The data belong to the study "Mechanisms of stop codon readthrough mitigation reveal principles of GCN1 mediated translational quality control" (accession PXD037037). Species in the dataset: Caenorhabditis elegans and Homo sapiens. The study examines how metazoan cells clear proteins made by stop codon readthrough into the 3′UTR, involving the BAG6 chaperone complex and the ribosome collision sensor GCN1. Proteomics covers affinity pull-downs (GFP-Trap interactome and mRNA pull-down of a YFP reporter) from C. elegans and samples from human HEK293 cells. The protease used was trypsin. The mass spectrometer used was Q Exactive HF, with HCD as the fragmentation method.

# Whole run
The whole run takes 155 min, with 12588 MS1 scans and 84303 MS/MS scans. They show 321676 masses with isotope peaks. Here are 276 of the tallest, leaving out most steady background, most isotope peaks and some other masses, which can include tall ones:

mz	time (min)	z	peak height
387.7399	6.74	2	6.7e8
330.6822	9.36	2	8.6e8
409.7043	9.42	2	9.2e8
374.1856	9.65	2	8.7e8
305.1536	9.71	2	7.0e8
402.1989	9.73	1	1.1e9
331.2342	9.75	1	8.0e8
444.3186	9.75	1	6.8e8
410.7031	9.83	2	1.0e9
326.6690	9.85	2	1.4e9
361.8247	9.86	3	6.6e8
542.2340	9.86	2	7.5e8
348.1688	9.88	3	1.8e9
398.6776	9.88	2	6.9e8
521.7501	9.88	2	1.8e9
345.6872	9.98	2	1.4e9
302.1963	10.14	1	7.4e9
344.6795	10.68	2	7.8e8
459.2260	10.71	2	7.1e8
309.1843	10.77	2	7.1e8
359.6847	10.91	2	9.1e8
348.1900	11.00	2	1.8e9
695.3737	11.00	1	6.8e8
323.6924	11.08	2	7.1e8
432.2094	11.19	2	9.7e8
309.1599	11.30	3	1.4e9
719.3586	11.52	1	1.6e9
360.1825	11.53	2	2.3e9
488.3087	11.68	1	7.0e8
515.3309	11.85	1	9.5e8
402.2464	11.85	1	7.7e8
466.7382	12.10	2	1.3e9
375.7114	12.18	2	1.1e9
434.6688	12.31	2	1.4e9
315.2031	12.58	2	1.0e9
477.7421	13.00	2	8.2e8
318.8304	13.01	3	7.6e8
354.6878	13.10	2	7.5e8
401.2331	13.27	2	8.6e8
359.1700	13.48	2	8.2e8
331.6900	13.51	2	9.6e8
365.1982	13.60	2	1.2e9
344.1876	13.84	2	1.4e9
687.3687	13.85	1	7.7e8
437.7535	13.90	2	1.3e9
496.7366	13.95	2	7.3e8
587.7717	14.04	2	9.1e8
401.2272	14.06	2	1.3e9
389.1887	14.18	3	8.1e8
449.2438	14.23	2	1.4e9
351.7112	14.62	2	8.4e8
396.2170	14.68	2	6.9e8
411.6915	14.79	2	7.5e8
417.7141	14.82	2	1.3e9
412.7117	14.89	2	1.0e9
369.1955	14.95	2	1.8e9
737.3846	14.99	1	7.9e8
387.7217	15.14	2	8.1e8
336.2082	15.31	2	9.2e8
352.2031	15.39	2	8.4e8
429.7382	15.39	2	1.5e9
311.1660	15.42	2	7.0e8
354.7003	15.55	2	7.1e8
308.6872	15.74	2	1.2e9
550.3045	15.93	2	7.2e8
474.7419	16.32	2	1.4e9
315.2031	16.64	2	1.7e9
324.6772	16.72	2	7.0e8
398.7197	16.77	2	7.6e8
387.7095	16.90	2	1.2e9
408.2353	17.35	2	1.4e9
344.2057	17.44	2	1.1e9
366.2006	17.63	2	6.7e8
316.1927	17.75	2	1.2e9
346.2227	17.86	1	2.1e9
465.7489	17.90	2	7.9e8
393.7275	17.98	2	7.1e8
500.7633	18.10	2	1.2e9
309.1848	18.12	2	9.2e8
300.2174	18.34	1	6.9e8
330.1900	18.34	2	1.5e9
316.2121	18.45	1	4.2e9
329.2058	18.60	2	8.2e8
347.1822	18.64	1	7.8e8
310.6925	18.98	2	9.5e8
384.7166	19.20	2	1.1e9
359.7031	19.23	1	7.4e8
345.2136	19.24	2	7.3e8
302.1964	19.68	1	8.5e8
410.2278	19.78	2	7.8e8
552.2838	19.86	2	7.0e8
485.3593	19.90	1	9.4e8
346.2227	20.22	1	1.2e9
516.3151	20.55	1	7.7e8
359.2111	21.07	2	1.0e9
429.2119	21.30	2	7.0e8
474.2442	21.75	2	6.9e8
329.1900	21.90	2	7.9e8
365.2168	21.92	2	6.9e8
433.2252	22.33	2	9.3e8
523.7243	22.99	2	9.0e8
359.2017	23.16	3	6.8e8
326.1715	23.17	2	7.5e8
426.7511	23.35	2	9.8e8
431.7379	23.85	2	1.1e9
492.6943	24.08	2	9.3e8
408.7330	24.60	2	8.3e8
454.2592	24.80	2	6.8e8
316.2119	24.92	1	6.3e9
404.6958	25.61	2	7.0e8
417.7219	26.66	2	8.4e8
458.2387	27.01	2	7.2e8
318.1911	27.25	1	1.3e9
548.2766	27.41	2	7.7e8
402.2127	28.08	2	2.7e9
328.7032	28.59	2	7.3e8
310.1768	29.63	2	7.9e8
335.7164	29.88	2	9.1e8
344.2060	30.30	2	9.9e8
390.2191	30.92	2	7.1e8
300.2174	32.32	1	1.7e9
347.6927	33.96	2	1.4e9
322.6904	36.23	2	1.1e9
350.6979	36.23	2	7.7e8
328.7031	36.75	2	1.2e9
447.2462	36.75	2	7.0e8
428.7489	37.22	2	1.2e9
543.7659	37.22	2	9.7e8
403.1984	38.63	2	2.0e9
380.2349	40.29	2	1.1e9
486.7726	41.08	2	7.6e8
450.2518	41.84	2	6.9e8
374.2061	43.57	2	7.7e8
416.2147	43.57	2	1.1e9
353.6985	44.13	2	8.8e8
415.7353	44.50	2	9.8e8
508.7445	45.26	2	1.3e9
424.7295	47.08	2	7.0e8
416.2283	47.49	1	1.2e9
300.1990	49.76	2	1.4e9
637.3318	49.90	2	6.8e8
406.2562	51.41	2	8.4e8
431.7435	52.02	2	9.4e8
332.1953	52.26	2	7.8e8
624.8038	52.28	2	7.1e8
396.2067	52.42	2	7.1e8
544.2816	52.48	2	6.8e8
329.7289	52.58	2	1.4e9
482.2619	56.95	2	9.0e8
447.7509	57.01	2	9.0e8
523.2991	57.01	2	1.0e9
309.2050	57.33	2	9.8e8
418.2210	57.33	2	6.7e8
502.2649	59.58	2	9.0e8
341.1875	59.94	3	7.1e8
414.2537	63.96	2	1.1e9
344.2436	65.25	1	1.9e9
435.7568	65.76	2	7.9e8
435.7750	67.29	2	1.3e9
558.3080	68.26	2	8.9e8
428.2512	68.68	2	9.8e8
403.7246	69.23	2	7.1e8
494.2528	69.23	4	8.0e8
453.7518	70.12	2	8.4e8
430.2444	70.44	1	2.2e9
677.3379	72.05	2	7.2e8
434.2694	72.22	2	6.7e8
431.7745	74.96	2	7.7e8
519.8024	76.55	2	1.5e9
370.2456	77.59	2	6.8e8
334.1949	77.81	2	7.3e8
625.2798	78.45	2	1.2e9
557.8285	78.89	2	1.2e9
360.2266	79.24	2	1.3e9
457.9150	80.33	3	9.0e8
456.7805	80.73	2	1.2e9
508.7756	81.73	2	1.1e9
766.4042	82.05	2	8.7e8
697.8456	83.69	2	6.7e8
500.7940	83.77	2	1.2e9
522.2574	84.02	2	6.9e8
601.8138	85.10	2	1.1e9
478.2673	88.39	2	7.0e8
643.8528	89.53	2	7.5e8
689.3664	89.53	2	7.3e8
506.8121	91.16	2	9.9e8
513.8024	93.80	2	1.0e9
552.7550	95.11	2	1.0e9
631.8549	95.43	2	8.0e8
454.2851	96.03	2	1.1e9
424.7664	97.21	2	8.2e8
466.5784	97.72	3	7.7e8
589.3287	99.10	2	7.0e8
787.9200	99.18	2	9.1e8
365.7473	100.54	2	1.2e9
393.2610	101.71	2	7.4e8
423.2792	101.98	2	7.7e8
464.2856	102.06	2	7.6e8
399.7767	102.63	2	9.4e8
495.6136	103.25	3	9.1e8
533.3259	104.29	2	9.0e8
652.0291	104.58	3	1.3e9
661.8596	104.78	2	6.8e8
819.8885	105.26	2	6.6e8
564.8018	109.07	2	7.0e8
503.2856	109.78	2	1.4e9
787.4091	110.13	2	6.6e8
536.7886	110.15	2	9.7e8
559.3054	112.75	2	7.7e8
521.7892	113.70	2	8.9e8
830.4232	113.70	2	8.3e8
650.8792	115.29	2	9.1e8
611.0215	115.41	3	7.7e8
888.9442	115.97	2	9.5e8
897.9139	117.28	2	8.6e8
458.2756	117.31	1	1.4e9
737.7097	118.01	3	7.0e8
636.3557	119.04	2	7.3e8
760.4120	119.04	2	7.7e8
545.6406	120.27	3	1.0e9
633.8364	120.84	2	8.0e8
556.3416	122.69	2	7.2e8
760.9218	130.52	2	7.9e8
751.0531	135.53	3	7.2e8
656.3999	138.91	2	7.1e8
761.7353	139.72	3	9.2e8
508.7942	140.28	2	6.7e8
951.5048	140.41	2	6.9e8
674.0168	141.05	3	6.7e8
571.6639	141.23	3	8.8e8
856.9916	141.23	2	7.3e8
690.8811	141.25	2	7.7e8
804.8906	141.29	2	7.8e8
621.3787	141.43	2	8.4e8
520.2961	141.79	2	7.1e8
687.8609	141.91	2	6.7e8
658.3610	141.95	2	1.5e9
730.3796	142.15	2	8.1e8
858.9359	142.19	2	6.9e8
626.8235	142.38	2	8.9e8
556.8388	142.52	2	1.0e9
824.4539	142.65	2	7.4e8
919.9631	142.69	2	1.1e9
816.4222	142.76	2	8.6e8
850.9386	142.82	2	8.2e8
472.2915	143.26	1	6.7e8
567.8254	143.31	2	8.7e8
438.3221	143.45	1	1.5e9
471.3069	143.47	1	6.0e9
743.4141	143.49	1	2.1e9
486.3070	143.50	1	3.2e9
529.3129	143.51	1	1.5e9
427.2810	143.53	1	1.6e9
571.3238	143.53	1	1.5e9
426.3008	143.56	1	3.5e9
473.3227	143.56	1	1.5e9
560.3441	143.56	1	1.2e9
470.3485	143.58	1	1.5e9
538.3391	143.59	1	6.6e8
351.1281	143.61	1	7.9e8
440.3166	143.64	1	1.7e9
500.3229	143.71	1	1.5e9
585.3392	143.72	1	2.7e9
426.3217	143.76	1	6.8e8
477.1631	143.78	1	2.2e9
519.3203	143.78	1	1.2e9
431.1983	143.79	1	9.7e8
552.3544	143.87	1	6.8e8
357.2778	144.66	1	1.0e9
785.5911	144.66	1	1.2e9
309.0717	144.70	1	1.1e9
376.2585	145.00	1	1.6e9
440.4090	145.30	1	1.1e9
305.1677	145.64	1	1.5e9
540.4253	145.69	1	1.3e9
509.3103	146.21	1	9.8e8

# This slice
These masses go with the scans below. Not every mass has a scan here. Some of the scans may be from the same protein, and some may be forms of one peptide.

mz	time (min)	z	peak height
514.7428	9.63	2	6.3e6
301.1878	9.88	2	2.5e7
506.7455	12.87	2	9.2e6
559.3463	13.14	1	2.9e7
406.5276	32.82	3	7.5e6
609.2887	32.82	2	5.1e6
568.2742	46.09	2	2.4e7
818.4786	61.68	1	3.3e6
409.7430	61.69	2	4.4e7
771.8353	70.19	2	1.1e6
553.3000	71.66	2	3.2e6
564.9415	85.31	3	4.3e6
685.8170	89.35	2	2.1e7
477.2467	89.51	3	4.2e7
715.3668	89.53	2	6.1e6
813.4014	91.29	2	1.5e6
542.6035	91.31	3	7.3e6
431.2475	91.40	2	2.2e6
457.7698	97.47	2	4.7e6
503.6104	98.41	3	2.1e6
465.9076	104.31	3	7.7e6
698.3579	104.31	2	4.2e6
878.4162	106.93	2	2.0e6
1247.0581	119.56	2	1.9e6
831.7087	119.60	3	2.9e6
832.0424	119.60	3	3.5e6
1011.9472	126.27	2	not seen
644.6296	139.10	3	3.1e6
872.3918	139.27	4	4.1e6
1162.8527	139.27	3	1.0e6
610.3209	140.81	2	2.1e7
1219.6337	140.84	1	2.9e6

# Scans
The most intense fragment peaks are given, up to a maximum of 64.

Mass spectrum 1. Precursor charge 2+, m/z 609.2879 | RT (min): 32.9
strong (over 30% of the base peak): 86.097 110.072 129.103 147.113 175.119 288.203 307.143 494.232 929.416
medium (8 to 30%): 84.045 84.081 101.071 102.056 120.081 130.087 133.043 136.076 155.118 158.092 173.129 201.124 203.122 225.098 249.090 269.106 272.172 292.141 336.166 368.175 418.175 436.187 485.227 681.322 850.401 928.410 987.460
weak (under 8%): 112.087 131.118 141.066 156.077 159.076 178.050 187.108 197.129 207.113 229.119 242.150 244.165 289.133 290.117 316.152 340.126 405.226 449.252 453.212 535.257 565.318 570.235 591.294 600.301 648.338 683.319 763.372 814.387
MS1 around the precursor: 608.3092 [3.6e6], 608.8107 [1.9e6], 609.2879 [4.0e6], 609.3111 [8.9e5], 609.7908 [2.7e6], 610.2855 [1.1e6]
Identified fragments: imm. H = 110.072, y1 = 147.113, y2 = 307.143, y1-H2O = 129.103, imm. L/I = 86.097, y8 2+ = 494.232, imm. K-NH3 = 84.081, y1-NH3 = 130.087, a2 = 203.122, y7 = 850.401, y8-H2O 2+ = 485.227, b3 = 368.175, imm. E = 102.056, imm. C(cam) = 133.043, imm. E-H2O = 84.045, y3 = 436.187, y3-H2O = 418.175, y8 = 987.460, int HSDI = 453.212, b6 = 683.319, int HSD = 340.126, int SDI = 316.152, b5 = 570.235, y4 = 535.257, y2-H2O = 289.133, y5 = 648.338, y6 = 763.372, y2-NH3 = 290.117
Proposed peptide: VMHSDIVEC[Carbamidomethyl]K, probability 99%
From: Nematode cuticle collagen N-terminal domain-containing protein (col-124, Q9NAR3)

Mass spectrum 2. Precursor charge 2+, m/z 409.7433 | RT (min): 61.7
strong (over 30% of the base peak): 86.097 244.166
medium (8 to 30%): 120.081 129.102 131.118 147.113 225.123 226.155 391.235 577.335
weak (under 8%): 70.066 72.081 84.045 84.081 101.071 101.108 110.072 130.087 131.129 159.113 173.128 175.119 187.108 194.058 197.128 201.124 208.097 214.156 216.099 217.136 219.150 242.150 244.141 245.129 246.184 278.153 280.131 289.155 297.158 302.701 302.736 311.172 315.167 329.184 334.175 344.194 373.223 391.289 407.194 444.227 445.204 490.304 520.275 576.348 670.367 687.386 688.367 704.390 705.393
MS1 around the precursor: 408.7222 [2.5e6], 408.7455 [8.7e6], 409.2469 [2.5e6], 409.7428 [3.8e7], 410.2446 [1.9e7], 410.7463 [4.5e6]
Identified fragments: imm. L/I = 86.097, y2 = 244.166, y3 = 391.235, imm. F = 120.081, y1 = 147.113, y5 = 577.335, y2-H2O = 226.155, y1-H2O = 129.102, b2-NH3 = 225.123, b2 = 242.150, imm. P = 70.066, y6-NH3 = 688.367, imm. V = 72.081, y6 = 705.393, imm. K-NH3 = 84.081, int SV = 187.108, y1-NH3 = 130.087, y6-H2O 2+ = 344.194, int QSV = 315.167, imm. Q = 101.071, imm. Q-NH3 = 84.045, int QSV-H2O = 297.158, int SV-CO = 159.113, int QS = 216.099, b3-H2O = 311.172, int FP = 245.129, imm. K = 101.108, y3-H2O = 373.223, a2 = 214.156, int FP-CO = 217.136, y6-H2O = 687.386, y4 = 490.304, b3 = 329.184, int SVF = 334.175
Proposed peptide: LQSVFPK, probability 99%
From: Uncharacterized protein (CELE_W01F3.2, O62390)

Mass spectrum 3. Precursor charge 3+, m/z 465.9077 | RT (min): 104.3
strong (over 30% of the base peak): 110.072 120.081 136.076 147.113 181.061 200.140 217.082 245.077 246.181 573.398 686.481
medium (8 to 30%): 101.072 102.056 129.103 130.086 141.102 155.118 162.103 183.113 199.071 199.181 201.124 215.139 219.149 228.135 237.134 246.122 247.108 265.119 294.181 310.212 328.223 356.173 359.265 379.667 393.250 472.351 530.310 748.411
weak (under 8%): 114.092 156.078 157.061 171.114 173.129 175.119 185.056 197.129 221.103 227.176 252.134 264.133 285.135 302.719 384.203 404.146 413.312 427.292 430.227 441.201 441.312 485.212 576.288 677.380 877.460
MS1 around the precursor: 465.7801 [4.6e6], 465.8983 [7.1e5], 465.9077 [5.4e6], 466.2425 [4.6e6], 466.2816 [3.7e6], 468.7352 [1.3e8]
Identified fragments: a2 = 200.140, y1 = 147.113, imm. H = 110.072, imm. Y = 136.076, imm. F = 120.081, y1-H2O = 129.103, y1-NH3 = 130.086, y2 = 294.181, imm. E = 102.056, y6 = 748.411, imm. Q = 101.072, y3 = 393.250, b2 = 228.135, y4 = 530.310, int AFH = 356.173, int FHV = 384.203, y3 2+ = 197.129, y7 = 877.460, int EAFH = 485.212, y5 = 677.380, y9-NH3 2+ = 576.288, y7-H2O 2+ = 430.227
Proposed peptide: NIQYEAFHVFK, probability 99%
From: MO25-like protein 2 (mop-25.2, O18211)

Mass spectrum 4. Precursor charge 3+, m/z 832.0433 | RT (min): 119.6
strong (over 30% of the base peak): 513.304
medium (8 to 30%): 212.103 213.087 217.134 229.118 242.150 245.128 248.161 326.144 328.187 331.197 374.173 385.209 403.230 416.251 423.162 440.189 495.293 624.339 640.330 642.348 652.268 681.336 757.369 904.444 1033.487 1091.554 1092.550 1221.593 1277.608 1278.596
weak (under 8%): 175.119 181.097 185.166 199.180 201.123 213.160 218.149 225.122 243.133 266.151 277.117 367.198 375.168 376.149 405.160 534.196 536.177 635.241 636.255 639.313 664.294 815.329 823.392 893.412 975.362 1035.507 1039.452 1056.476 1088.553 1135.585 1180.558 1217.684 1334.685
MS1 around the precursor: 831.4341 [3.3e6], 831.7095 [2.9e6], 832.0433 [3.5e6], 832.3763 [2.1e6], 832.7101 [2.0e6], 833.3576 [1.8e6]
Identified fragments: y5 = 513.304, int PF-CO = 217.134, y11 = 1277.608, int PNNN = 440.189, y8 = 904.444, b2 = 242.150, int PNNNPD = 652.268, int PF = 245.128, y6 = 642.348, int PFE = 374.173, y4 = 416.251, y9 = 1033.487, int PD = 213.087, y7 = 757.369, int PNN = 326.144, y5-H2O = 495.293, y6-H2O = 624.339, int PN = 212.103, b6 = 681.336, y2 = 248.161, y11 2+ = 639.313, y10 = 1180.558, int PDY = 376.149, int PPAT = 367.198, b2-NH3 = 225.122, b8 = 893.412, int FE = 277.117, b9 = 1056.476, int PPA = 266.151, b9-NH3 = 1039.452, int C[Carbamidomethyl]PF = 405.160
Proposed peptide: IQPNNNPDYC[Carbamidomethyl]PFEFDEPPATK at M+1, probability 99%
From: Beta-hexosaminidase A (hex-1, Q22492)

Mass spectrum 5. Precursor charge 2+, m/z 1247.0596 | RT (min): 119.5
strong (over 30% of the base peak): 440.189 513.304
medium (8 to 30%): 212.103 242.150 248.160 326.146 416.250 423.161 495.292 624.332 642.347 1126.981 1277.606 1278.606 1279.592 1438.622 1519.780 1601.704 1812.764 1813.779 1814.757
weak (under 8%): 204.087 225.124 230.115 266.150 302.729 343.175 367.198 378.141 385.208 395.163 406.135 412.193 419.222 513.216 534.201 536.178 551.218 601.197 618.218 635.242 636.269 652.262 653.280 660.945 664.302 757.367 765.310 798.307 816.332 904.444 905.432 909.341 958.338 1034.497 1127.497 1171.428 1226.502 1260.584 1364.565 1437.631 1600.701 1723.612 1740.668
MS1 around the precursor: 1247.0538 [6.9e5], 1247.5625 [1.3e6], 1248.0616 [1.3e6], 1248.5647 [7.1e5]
Identified fragments: y5 = 513.304, int PNNN = 440.189, y11 isotope = 1278.606, y11 = 1277.606, int PNN = 326.146, y4 = 416.250, y6 = 642.347, y6-H2O = 624.332, b2 = 242.150, y15 = 1812.764, y5-H2O = 495.292, y2 = 248.160, y7 = 757.367, y8 = 904.444, y12 = 1437.631, y13 = 1600.701, int PDYC[Carbamidomethyl] = 536.178, int PFEFD = 636.269, int PPA = 266.150, b2-NH3 = 225.124, y11-NH3 = 1260.584, int C[Carbamidomethyl]PFE = 534.201, int PPAT = 367.198, int PFEFDE = 765.310, b6-NH3 = 664.302
Proposed peptide: IQPNNNPDYC[Carbamidomethyl]PFEFDEPPATK, probability 99%
From: Beta-hexosaminidase A (hex-1, Q22492)

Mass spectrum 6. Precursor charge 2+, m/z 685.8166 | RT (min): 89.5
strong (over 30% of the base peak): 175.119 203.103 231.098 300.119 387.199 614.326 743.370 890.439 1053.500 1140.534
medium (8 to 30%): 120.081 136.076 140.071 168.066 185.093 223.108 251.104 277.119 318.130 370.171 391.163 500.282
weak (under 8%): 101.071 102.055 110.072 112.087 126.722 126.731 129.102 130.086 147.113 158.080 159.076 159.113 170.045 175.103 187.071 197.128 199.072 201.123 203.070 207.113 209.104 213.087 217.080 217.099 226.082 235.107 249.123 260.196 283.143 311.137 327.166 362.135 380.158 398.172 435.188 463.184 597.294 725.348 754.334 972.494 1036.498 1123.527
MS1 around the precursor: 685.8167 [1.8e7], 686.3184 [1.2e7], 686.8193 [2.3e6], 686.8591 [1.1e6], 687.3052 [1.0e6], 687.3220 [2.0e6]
Identified fragments: a2 = 203.103, b2 = 231.098, y9 = 1140.534, y7 = 890.439, y3 = 387.199, y1 = 175.119, y6 = 743.370, y5 = 614.326, b3-H2O = 300.119, y8 = 1053.500, imm. F = 120.081, b3 = 318.130, int SY-CO = 223.108, imm. Y = 136.076, y3-NH3 = 370.171, y4 = 500.282, int SY = 251.104, int FEN = 391.163, int FE = 277.119, imm. E = 102.055, b4-H2O = 463.184, b2-H2O = 213.087, int YF-CO = 283.143, y5-NH3 = 597.294, int FE-CO = 249.123, int YF = 311.137, imm. R-NH3 = 112.087, int SYF = 398.172, int SYF-H2O = 380.158
Proposed peptide: TESYFENLPDR, probability 99%
From: Uncharacterized protein (CELE_W01F3.2, O62390)

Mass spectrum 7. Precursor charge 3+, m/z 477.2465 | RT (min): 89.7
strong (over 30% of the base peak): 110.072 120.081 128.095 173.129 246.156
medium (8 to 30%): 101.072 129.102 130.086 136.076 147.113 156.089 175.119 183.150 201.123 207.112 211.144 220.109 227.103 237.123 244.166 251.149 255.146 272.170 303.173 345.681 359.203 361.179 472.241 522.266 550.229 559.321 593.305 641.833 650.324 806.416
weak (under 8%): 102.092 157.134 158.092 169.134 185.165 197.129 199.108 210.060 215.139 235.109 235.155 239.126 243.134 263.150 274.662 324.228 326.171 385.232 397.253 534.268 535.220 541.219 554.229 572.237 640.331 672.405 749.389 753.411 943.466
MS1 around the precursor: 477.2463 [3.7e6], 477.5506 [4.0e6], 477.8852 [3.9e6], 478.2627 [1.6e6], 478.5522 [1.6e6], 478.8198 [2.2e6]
Identified fragments: imm. F = 120.081, imm. H = 110.072, imm. Y = 136.076, y6 = 650.324, y8 = 806.416, y1 = 175.119, y9 2+ = 472.241, y2-NH3 = 255.146, y5 = 593.305, y4 = 522.266, y12 2+ = 641.833, y3 = 359.203, y2 = 272.170, int PELHG = 534.268, y9 = 943.466, y7 = 749.389, y1-NH3 = 158.092
Proposed peptide: FPELHGVGAYSPR, probability 99%
From: Beta-hexosaminidase A (hex-1, Q22492)

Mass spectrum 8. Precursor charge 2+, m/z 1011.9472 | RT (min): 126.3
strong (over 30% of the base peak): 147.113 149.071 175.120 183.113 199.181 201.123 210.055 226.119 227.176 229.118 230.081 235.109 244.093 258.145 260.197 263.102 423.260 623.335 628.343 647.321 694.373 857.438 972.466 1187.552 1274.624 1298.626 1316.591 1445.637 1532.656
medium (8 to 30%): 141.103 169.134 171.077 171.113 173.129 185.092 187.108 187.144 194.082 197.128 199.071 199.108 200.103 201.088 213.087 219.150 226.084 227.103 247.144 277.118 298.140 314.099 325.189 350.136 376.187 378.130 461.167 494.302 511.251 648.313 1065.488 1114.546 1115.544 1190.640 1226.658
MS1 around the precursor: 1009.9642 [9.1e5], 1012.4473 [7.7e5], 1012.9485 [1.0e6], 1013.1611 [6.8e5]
Identified fragments: y1 = 147.113, a2 = 201.123, b2 = 229.118, y10 = 1187.552, y2 = 260.197, y11 = 1316.591, y3 = 423.260, y8 = 972.466, y7 = 857.438, y13 = 1532.656, y12 = 1445.637, y5 = 623.335, y6 = 694.373, int DFD = 378.130, y4 = 494.302, b3 = 376.187, int FDS = 350.136
Proposed peptide: IDFDSEESQDYAEAYLK, probability 99%
From: CYtochrome P450 family (cyp-33c7, O16673)

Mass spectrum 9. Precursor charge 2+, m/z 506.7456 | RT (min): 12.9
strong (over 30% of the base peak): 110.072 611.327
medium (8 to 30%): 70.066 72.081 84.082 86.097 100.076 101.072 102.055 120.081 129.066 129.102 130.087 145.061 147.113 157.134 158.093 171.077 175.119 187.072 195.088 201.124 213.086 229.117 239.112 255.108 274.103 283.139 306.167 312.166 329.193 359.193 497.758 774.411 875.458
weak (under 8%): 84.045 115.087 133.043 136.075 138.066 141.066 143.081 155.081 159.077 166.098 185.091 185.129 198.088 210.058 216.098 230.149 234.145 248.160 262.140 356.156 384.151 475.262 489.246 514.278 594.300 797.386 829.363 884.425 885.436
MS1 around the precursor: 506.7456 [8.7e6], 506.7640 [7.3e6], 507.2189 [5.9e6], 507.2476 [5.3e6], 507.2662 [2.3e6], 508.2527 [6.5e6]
Identified fragments: y6 = 611.327, y3 = 329.193, y6 2+ = 306.167, y1 = 175.119, a2 = 101.072, imm. E = 102.055, b2 = 129.066, imm. P = 70.066, int SGE = 274.103, int PGQ = 283.139, y3-NH3 = 312.166, b4-H2O = 255.108, y1-NH3 = 158.093, b3-H2O = 198.088, y8 = 797.386, imm. E-H2O = 84.045, b3 = 216.098, b5-H2O = 384.151, y5 = 514.278, y6-NH3 = 594.300, y9 = 884.425
Proposed peptide: GASGEPGQPGR, probability 99%
From: Nematode cuticle collagen N-terminal domain-containing protein (col-124, Q9NAR3)

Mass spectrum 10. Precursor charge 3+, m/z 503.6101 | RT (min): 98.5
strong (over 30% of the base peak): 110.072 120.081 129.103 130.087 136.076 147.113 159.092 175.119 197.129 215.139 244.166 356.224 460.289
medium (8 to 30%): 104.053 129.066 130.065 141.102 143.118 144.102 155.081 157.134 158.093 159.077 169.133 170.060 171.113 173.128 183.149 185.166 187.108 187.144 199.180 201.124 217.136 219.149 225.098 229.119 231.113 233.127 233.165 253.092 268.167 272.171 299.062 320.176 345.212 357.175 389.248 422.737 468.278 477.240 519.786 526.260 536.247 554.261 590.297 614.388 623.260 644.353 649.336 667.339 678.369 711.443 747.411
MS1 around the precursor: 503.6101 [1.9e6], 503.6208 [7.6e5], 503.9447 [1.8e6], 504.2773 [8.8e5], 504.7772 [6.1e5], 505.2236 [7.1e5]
Identified fragments: imm. H = 110.072, y1 = 147.113, y2 = 244.166, y1-H2O = 129.103, y7 2+ = 356.224, y1-NH3 = 130.087, y6 = 614.388, y7 = 711.443, b2 = 201.124, b5 = 554.261, b5-H2O = 536.247, y3 = 345.212, imm. M = 104.053, int PGL = 268.167, b6-H2O = 649.336, a2 = 173.128, b6 = 667.339, a5 = 526.260
Proposed peptide: ISEHSLMPGLVTPK, probability 99%
From: Chitin synthase (gpaa-1, Q95X60)

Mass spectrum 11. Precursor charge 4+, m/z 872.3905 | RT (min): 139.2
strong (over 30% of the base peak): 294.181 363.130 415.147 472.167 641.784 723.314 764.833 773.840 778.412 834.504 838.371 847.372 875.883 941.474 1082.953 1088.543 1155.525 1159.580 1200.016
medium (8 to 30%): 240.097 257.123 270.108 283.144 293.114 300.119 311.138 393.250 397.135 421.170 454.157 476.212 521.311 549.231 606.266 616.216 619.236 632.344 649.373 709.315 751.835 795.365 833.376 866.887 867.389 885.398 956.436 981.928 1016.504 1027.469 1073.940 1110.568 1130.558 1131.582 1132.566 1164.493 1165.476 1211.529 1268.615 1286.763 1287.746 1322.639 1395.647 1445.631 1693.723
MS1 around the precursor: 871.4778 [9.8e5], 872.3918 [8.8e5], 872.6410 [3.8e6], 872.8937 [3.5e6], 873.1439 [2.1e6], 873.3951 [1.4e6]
Identified fragments: b20 2+ = 1082.953, y8 = 1088.543, y7 = 941.474, b16 2+ = 875.883, b14-H2O 2+ = 764.833, y6 = 778.412, b14 2+ = 773.840, b13 2+ = 723.314, y2 = 294.181, y9 = 1159.580, b15 2+ = 847.372, int PDSD = 415.147, b15-H2O 2+ = 838.371, b12 2+ = 641.784, b22 2+ = 1200.016, b11 2+ = 606.266, y5 = 649.373, y3 = 393.250, int FY-CO = 283.144, int GPD = 270.108, b18 2+ = 981.928, y10 = 1322.639, y4 = 521.311, b20-H2O 2+ = 1073.940, y5-NH3 = 632.344, b16-H2O 2+ isotope = 867.389, b11 = 1211.529, b13 = 1445.631, b21 2+ = 1164.493, int PDS = 300.119, int QQ = 257.123, b16-H2O 2+ = 866.887, int YEQ = 421.170, b15 = 1693.723, int YEQQ = 549.231, int FY = 311.138, b6 = 616.216, int YE = 293.114
Proposed peptide: HSSSGC[Carbamidomethyl]PNRIDAYTFGPDSDYAFYEQQVFK, probability 99%
From: Uncharacterized protein (CELE_W01F3.2, O62390)

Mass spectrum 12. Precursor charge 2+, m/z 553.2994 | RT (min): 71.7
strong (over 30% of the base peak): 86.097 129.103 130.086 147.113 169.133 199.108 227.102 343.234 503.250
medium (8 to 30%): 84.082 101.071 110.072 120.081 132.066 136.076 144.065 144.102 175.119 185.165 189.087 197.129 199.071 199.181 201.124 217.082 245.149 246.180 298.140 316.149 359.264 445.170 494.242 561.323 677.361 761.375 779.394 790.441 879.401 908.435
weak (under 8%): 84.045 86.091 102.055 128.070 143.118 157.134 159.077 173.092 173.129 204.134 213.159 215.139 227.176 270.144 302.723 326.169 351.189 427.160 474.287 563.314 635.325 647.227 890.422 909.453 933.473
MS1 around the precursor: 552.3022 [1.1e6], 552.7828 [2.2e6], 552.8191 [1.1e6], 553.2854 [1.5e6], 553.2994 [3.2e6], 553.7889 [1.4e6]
Identified fragments: imm. L/I = 86.097, y1 = 147.113, y1-H2O = 129.103, y1-NH3 = 130.086, y3 = 343.234, imm. K-NH3 = 84.082, b3-H2O = 298.140, b3 = 316.149, imm. Y = 136.076, b2 = 217.082, a2 = 189.087, y6 = 677.361, b2-H2O = 199.071, y7 = 790.441, y2 = 246.180, y5 = 563.314
Proposed peptide: DTVINGYPVK, probability 95%
From: CYtochrome P450 family (cyp-33c7, O16673)

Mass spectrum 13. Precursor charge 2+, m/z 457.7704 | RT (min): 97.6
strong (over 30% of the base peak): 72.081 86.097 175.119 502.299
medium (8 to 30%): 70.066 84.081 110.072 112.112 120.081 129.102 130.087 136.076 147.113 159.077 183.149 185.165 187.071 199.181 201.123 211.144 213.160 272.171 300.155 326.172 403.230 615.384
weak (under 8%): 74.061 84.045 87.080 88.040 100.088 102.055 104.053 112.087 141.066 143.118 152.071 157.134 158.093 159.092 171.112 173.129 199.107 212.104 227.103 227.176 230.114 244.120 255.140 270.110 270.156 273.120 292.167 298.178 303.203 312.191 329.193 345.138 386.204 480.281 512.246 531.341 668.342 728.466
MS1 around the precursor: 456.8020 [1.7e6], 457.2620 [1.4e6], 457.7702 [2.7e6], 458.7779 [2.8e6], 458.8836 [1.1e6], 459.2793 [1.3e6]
Identified fragments: imm. L/I = 86.097, y1 = 175.119, imm. V = 72.081, y4 = 502.299, b2 = 187.071, y5 = 615.384, a2 = 159.077, b3 = 300.155, y3 = 403.230, int LL-CO = 199.181, int LV-CO = 185.165, int LV = 213.160, y6 = 728.466, int LL = 227.176, y2-NH3 = 273.120, a1 = 88.040, imm. R-NH3 = 112.087, y1-NH3 = 158.093, y3-NH3 = 386.204
Proposed peptide: DALLVIDR, probability 99%
From: MO25-like protein 2 (mop-25.2, O18211)

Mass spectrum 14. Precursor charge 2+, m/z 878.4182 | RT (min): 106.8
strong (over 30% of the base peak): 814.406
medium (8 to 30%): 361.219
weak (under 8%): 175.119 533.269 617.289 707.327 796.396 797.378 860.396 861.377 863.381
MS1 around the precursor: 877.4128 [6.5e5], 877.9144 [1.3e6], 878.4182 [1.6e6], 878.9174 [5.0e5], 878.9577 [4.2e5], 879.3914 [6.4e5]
Identified fragments: y1 = 175.119, y12 2+ = 707.327
Proposed peptide: VAGNPM[Oxidation]N[Deamidated]GENVYGFIR at M+1, probability 30%; alternatively VAGNPM[Oxidation]NGEN[Deamidated]VYGFIR at M+1, probability 5%
From: Chitin synthase (gpaa-1, Q95X60), if the peptide is right

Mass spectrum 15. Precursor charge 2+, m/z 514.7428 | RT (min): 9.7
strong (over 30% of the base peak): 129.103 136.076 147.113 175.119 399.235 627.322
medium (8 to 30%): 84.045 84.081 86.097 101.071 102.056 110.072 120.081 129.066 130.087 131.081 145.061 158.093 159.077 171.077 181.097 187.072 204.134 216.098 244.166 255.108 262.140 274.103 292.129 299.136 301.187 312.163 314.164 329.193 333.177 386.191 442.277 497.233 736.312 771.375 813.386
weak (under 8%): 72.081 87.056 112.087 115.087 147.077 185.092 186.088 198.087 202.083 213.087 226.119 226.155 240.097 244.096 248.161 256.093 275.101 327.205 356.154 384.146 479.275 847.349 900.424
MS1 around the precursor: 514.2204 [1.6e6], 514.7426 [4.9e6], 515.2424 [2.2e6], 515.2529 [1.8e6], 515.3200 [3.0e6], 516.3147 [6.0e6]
Relative to scan 9, the neutral mass is about 15.99 Da heavier. The peaks in common include that scan's b2, b3, y1 and y3. Shifted by that mass, divided by the ion's charge: that scan's y6 to 627.322, y6 2+ to 314.164, y8 to 813.386, y9 to 900.424.
Identified fragments: y6 = 627.322, y1 = 175.119, y6 2+ = 314.164, y3 = 329.193, b2 = 129.066, a2 = 101.071, imm. E = 102.056, y1-NH3 = 158.093, int SGE = 274.103, b3 = 216.098, int P[Oxidation]GQ = 299.136, imm. E-H2O = 84.045, y8 = 813.386, b4-H2O = 255.108, imm. R-NH3 = 112.087, y9 = 900.424, b3-H2O = 198.087, int SGE-H2O = 256.093
Proposed peptide: GASGEP[Oxidation]GQPGR, probability 65%
From: Nematode cuticle collagen N-terminal domain-containing protein (col-124, Q9NAR3), if the peptide is right

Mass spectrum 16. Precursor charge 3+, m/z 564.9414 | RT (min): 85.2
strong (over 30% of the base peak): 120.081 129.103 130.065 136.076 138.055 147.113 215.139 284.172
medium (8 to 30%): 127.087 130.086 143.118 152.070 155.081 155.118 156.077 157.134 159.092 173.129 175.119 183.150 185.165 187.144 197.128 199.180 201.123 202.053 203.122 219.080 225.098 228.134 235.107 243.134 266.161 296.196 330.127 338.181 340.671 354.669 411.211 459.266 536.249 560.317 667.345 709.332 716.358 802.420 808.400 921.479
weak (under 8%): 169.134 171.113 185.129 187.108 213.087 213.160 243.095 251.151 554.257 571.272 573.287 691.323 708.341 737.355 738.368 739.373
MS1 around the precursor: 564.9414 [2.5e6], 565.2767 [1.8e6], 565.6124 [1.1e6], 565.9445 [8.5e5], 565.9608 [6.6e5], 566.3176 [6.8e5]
Identified fragments: imm. Y = 136.076, imm. F = 120.081, y2 = 284.172, y1 = 147.113, y1-H2O = 129.103, y1-NH3 = 130.086, y6 = 808.400, b2-CH4SO = 155.081, y5 = 709.332, y2-H2O = 266.161, b2 = 219.080, int LSH = 338.181, y7 = 921.479, y5-H2O = 691.323, b6-CH4SO = 571.272, y9 2+ = 573.287
Proposed peptide: AM[Oxidation]ESLSHLVFYDHK, probability 99%
From: Beta-hexosaminidase A (hex-1, Q22492)

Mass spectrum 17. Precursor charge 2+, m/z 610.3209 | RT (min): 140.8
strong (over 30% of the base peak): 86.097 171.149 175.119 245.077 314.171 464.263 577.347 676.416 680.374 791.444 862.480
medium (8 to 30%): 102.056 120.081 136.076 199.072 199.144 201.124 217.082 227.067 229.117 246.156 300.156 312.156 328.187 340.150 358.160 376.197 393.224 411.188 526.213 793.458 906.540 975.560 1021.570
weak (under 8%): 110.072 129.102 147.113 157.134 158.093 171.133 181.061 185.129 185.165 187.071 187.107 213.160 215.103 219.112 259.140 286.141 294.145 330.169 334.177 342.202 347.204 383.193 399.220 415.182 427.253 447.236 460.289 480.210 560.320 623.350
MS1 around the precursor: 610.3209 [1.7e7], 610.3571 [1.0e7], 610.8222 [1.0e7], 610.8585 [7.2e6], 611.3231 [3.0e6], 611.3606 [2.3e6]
Identified fragments: imm. L/I = 86.097, b2 = 245.077, y8 = 862.480, y7 = 791.444, y5 = 577.347, y6 = 676.416, y4 = 464.263, y1 = 175.119, b2-H2O = 227.067, b3-H2O = 340.150, a2 = 217.082, int DI-CO = 201.124, int DIA = 300.156, y3 = 393.224, b4-H2O = 411.188, b3 = 358.160, int DVI = 328.187, y9 = 975.560, y2 = 246.156, b5-H2O = 526.213, a1 = 102.056, y3-NH3 = 376.197, imm. F = 120.081, int DI = 229.117, int ADV = 286.141, int IA = 185.129, y1-NH3 = 158.093, a3 = 330.169, int IA-CO = 157.134, y4-NH3 = 447.236, int DV = 215.103, int AF = 219.112, int VI-CO = 185.165, int VI = 213.160, int DV-CO = 187.107, int AD = 187.071, y5-NH3 = 560.320, int DIAD = 415.182
Proposed peptide: EDIADVIAFAR, probability 99%
From: Beta-hexosaminidase A (hex-1, Q22492)
Probable co-eluting peptide: VVDLIGYIATR/2 at m/z 610.36, with b2 = 199.144, b3 = 314.171, y3 = 347.204, b4 = 427.253, y4 = 460.289, y5 = 623.350, y6 = 680.374, y7 = 793.458, y8 = 906.540, y9 = 1021.570

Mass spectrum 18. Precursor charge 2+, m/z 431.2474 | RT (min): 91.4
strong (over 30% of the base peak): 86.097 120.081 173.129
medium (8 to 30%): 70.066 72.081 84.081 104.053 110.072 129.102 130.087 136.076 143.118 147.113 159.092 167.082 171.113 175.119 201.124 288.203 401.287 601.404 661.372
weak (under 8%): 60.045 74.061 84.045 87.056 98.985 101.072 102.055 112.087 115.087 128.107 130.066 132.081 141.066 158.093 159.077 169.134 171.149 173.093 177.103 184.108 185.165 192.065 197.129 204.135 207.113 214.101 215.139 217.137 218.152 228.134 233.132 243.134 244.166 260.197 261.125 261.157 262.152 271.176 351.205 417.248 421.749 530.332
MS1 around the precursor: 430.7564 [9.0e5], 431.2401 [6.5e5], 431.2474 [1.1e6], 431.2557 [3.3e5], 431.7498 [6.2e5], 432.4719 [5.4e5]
Identified fragments: imm. L/I = 86.097, a2 = 173.129, imm. V = 72.081, y1 = 175.119, y5 = 661.372, y2 = 288.203, b2 = 201.124, y3 = 401.287, imm. M = 104.053, y4 = 530.332, imm. E-H2O = 84.045, int EL-CO = 215.139, y1-NH3 = 158.093, a1 = 74.061, int EL = 243.134, y2-NH3 = 271.176, imm. E = 102.055, imm. R-NH3 = 112.087
Proposed peptide: TVMELLR, probability 99%
From: MO25-like protein 2 (mop-25.2, O18211)

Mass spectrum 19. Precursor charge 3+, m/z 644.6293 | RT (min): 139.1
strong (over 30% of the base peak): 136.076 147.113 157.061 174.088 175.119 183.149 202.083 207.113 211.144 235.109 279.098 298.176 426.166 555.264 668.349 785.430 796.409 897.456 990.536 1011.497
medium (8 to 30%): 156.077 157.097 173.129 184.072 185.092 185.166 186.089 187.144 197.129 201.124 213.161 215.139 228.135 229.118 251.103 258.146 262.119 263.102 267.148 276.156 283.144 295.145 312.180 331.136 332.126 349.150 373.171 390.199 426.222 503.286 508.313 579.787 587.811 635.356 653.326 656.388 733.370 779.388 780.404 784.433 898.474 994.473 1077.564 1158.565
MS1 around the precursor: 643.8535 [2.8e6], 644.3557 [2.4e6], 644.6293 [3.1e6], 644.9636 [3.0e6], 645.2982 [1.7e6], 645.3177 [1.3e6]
Identified fragments: imm. Y = 136.076, y4 = 555.264, y1 = 175.119, y5 = 668.349, y8 = 1011.497, a2 = 174.088, y7 = 897.456, b2 = 202.083, int SF-CO = 207.113, y6 = 796.409, int FYD = 426.166, int YD = 279.098, int SF = 235.109, y9 = 1158.565, y3 = 426.222, b3 = 349.150, y6-NH3 = 779.388, y2 = 312.180, int DF = 263.102, y8-NH3 = 994.473, int FF-CO = 267.148, int FN = 262.119, y9 2+ = 579.787, b2-H2O = 184.072, y10 2+ = 653.326, int FF = 295.145, b3-NH3 = 332.126, int YD-CO = 251.103
Proposed peptide: NSFYDFFNTQIENHR, probability 99%
From: CYtochrome P450 family (cyp-33c7, O16673)

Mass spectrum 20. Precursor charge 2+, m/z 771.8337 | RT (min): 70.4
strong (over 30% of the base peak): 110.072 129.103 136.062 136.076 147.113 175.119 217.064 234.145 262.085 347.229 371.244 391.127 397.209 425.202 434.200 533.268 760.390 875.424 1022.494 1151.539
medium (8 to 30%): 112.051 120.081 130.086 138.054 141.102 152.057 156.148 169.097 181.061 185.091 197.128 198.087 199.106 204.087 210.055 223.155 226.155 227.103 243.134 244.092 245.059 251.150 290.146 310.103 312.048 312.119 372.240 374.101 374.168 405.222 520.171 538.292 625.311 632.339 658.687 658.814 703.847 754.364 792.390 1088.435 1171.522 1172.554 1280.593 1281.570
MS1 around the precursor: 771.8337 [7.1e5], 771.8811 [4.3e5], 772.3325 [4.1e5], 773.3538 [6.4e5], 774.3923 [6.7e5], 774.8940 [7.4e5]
Identified fragments: y1 = 175.119, y4 = 434.200, b2 = 262.085, y5 = 533.268, y9 = 1022.494, y8 = 875.424, y10 = 1151.539, y7 = 760.390, b3 = 391.127, imm. F = 120.081, y6 = 632.339, y11 = 1280.593, b2-NH3 = 245.059, b2-CH4SO = 198.087, y2 = 290.146, b4 = 520.171, b3-NH3 = 374.101
Proposed peptide: M[Oxidation]NEEFDQVVGSDR at M+1, probability 99%
From: a variant or close relative of CYtochrome P450 family (cyp-33c7, O16673)

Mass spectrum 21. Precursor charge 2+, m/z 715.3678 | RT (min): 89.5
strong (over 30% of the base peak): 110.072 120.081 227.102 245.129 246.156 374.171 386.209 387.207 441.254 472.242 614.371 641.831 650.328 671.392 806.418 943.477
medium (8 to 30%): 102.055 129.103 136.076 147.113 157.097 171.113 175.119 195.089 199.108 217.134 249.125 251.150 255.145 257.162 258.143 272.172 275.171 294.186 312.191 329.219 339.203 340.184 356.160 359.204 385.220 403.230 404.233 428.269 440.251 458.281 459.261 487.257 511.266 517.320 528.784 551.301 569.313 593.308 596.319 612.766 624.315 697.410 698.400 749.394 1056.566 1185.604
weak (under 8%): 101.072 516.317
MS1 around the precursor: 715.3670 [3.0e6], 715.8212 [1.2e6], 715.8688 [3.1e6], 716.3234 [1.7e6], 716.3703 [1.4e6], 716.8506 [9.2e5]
Same neutral mass as scan 7, at another charge and at about the same time. The peaks in common include that scan's y3, y5, y6, y7, y8, y9, y9 2+ and y12 2+.
Identified fragments: y8 = 806.418, y9 = 943.477, y9 2+ = 472.242, b3 = 374.171, y12 2+ = 641.831, y6 = 650.328, imm. H = 110.072, int PE = 227.102, imm. F = 120.081, b2 = 245.129, a2 = 217.134, y1 = 175.119, int PE-CO = 199.108, y7 = 749.394, y2-NH3 = 255.145, int GV-CO = 129.103, y11 = 1185.604, imm. Y = 136.076, y10 = 1056.566, a5 = 596.319, a4 = 459.261, b3-H2O = 356.160, int LH = 251.150, y10 2+ = 528.784, y5 = 593.308, b5 = 624.315, y2 = 272.172, b4 = 487.257, int HG = 195.089, int GV = 157.097, y3 = 359.204, imm. E = 102.055
Proposed peptide: FPELHGVGAYSPR, probability 99%
From: Beta-hexosaminidase A (hex-1, Q22492)

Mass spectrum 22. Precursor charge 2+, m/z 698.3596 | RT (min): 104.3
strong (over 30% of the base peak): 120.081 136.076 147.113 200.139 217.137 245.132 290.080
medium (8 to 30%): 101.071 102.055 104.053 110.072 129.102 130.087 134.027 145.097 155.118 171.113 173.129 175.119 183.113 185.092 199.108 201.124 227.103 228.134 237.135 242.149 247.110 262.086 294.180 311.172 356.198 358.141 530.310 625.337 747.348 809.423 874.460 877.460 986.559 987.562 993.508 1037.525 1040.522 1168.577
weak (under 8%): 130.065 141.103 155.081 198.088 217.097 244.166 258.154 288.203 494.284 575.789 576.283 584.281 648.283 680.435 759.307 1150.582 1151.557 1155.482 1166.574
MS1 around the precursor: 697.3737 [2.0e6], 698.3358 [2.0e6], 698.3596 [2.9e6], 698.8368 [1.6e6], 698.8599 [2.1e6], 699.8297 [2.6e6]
The same neutral mass as scan 3, at another charge and at about the same time. The peaks in common include scan 3's b2, y1, y2, y4 and y7.
Identified fragments: a2 = 200.139, imm. Y = 136.076, y1 = 147.113, imm. F = 120.081, imm. H = 110.072, imm. Q = 101.071, y1-H2O = 129.102, b2 = 228.134, y2 = 294.180, y1-NH3 = 130.087, imm. E = 102.055, y8 = 1040.522, y4 = 530.310, y7 = 877.460, b3 = 356.198, y9 = 1168.577, y9-NH3 = 1151.557, y9-NH3 2+ = 576.283, y9-H2O 2+ = 575.789, y9-H2O = 1150.582
Proposed peptide: NIQYEAFHVFK, probability 99%
From: MO25-like protein 2 (mop-25.2, O18211)

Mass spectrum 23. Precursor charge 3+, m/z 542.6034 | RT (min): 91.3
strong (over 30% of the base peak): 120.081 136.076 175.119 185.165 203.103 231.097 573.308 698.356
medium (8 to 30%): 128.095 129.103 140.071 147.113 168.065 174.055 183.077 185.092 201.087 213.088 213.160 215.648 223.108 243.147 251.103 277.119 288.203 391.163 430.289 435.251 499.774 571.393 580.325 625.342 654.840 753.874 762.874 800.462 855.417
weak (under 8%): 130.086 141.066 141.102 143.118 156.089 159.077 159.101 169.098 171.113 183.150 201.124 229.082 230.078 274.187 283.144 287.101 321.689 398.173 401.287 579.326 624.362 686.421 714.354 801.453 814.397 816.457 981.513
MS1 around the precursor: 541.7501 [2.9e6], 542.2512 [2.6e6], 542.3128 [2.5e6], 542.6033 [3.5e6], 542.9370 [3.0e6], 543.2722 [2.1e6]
Identified fragments: y11 2+ = 698.356, a2 = 203.103, y1 = 175.119, imm. F = 120.081, imm. Y = 136.076, b2 = 231.097, y9 2+ = 573.308, y5-NH3 = 625.342, y7 2+ = 435.251, int SY-CO = 223.108, y10 2+ = 654.840, y3 = 430.289, b2-H2O = 213.088, y8 2+ = 499.774, int SY = 251.103, int FEN = 391.163, int FE = 277.119, y12-H2O 2+ = 753.874, y3 2+ = 215.648, y12 2+ = 762.874, y2 = 274.187, y5-H2O = 624.362, int SYF = 398.173, y8-NH3 = 981.513, y5 2+ = 321.689
Proposed peptide: TESYFENLPDRVR, probability 99%
From: Uncharacterized protein (CELE_W01F3.2, O62390)

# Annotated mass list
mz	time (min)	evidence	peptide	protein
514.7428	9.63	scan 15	GASGEP[Oxidation]GQPGR (uncertain)	col-124, if the peptide is right
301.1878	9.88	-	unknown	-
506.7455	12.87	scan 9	GASGEPGQPGR	col-124
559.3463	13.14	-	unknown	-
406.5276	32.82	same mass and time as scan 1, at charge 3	VMHSDIVEC[Carbamidomethyl]K	col-124
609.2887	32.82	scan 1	VMHSDIVEC[Carbamidomethyl]K	col-124
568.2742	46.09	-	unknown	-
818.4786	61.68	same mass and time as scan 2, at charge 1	LQSVFPK	Uncharacterized protein (O62390)
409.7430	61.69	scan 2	LQSVFPK	Uncharacterized protein (O62390)
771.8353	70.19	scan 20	M[Oxidation]NEEFDQVVGSDR at M+1	a variant or close relative of cyp-33c7
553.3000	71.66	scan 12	DTVINGYPVK	cyp-33c7
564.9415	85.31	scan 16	AM[Oxidation]ESLSHLVFYDHK	hex-1
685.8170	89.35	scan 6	TESYFENLPDR	Uncharacterized protein (O62390)
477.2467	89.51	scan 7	FPELHGVGAYSPR	hex-1
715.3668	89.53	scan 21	FPELHGVGAYSPR	hex-1
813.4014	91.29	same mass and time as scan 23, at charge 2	TESYFENLPDRVR	Uncharacterized protein (O62390)
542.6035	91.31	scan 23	TESYFENLPDRVR	Uncharacterized protein (O62390)
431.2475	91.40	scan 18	TVMELLR	mop-25.2
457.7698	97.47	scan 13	DALLVIDR	mop-25.2
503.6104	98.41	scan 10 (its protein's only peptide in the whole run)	ISEHSLMPGLVTPK	gpaa-1 (rests on one peptide)
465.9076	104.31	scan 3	NIQYEAFHVFK	mop-25.2
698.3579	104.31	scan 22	NIQYEAFHVFK	mop-25.2
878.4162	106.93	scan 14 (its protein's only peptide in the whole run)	VAGNPM[Oxidation]N[Deamidated]GENVYGFIR at M+1 (only a guess)	gpaa-1, if the peptide is right (rests on one peptide)
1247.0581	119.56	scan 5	IQPNNNPDYC[Carbamidomethyl]PFEFDEPPATK	hex-1
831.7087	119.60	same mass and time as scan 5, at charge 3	IQPNNNPDYC[Carbamidomethyl]PFEFDEPPATK	hex-1
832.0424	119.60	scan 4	IQPNNNPDYC[Carbamidomethyl]PFEFDEPPATK at M+1	hex-1
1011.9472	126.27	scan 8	IDFDSEESQDYAEAYLK	cyp-33c7
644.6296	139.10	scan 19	NSFYDFFNTQIENHR	cyp-33c7
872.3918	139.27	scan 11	HSSSGC[Carbamidomethyl]PNRIDAYTFGPDSDYAFYEQQVFK	Uncharacterized protein (O62390)
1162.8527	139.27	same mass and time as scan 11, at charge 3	HSSSGC[Carbamidomethyl]PNRIDAYTFGPDSDYAFYEQQVFK	Uncharacterized protein (O62390)
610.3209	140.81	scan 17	EDIADVIAFAR	hex-1
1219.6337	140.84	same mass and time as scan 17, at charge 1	EDIADVIAFAR	hex-1

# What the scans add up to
- Scans 1 and 9: 2 peptides of Nematode cuticle collagen N-terminal domain-containing protein (col-124, Q9NAR3). These scans cover residues 45-54 and 241-251 of its 291 residues. Scan 15 may belong here too.
- Scans 2, 6, 11 and 23: 4 peptides of Uncharacterized protein (CELE_W01F3.2, O62390). These scans cover residues 116-145, 201-207 and 253-265 of its 307 residues.
- Scans 3, 13, 18 and 22: 3 peptides of MO25-like protein 2 (mop-25.2, O18211). These scans cover residues 22-29, 261-267 and 272-282 of its 338 residues.
- Scans 4, 5, 7, 16, 17 and 21: 4 peptides of Beta-hexosaminidase A (hex-1, Q22492). These scans cover residues 140-153, 221-233, 239-249 and 532-552 of its 555 residues.
- Scans 8, 12, 19 and 20: 4 peptides of CYtochrome P450 family (cyp-33c7, O16673) or of its close relatives.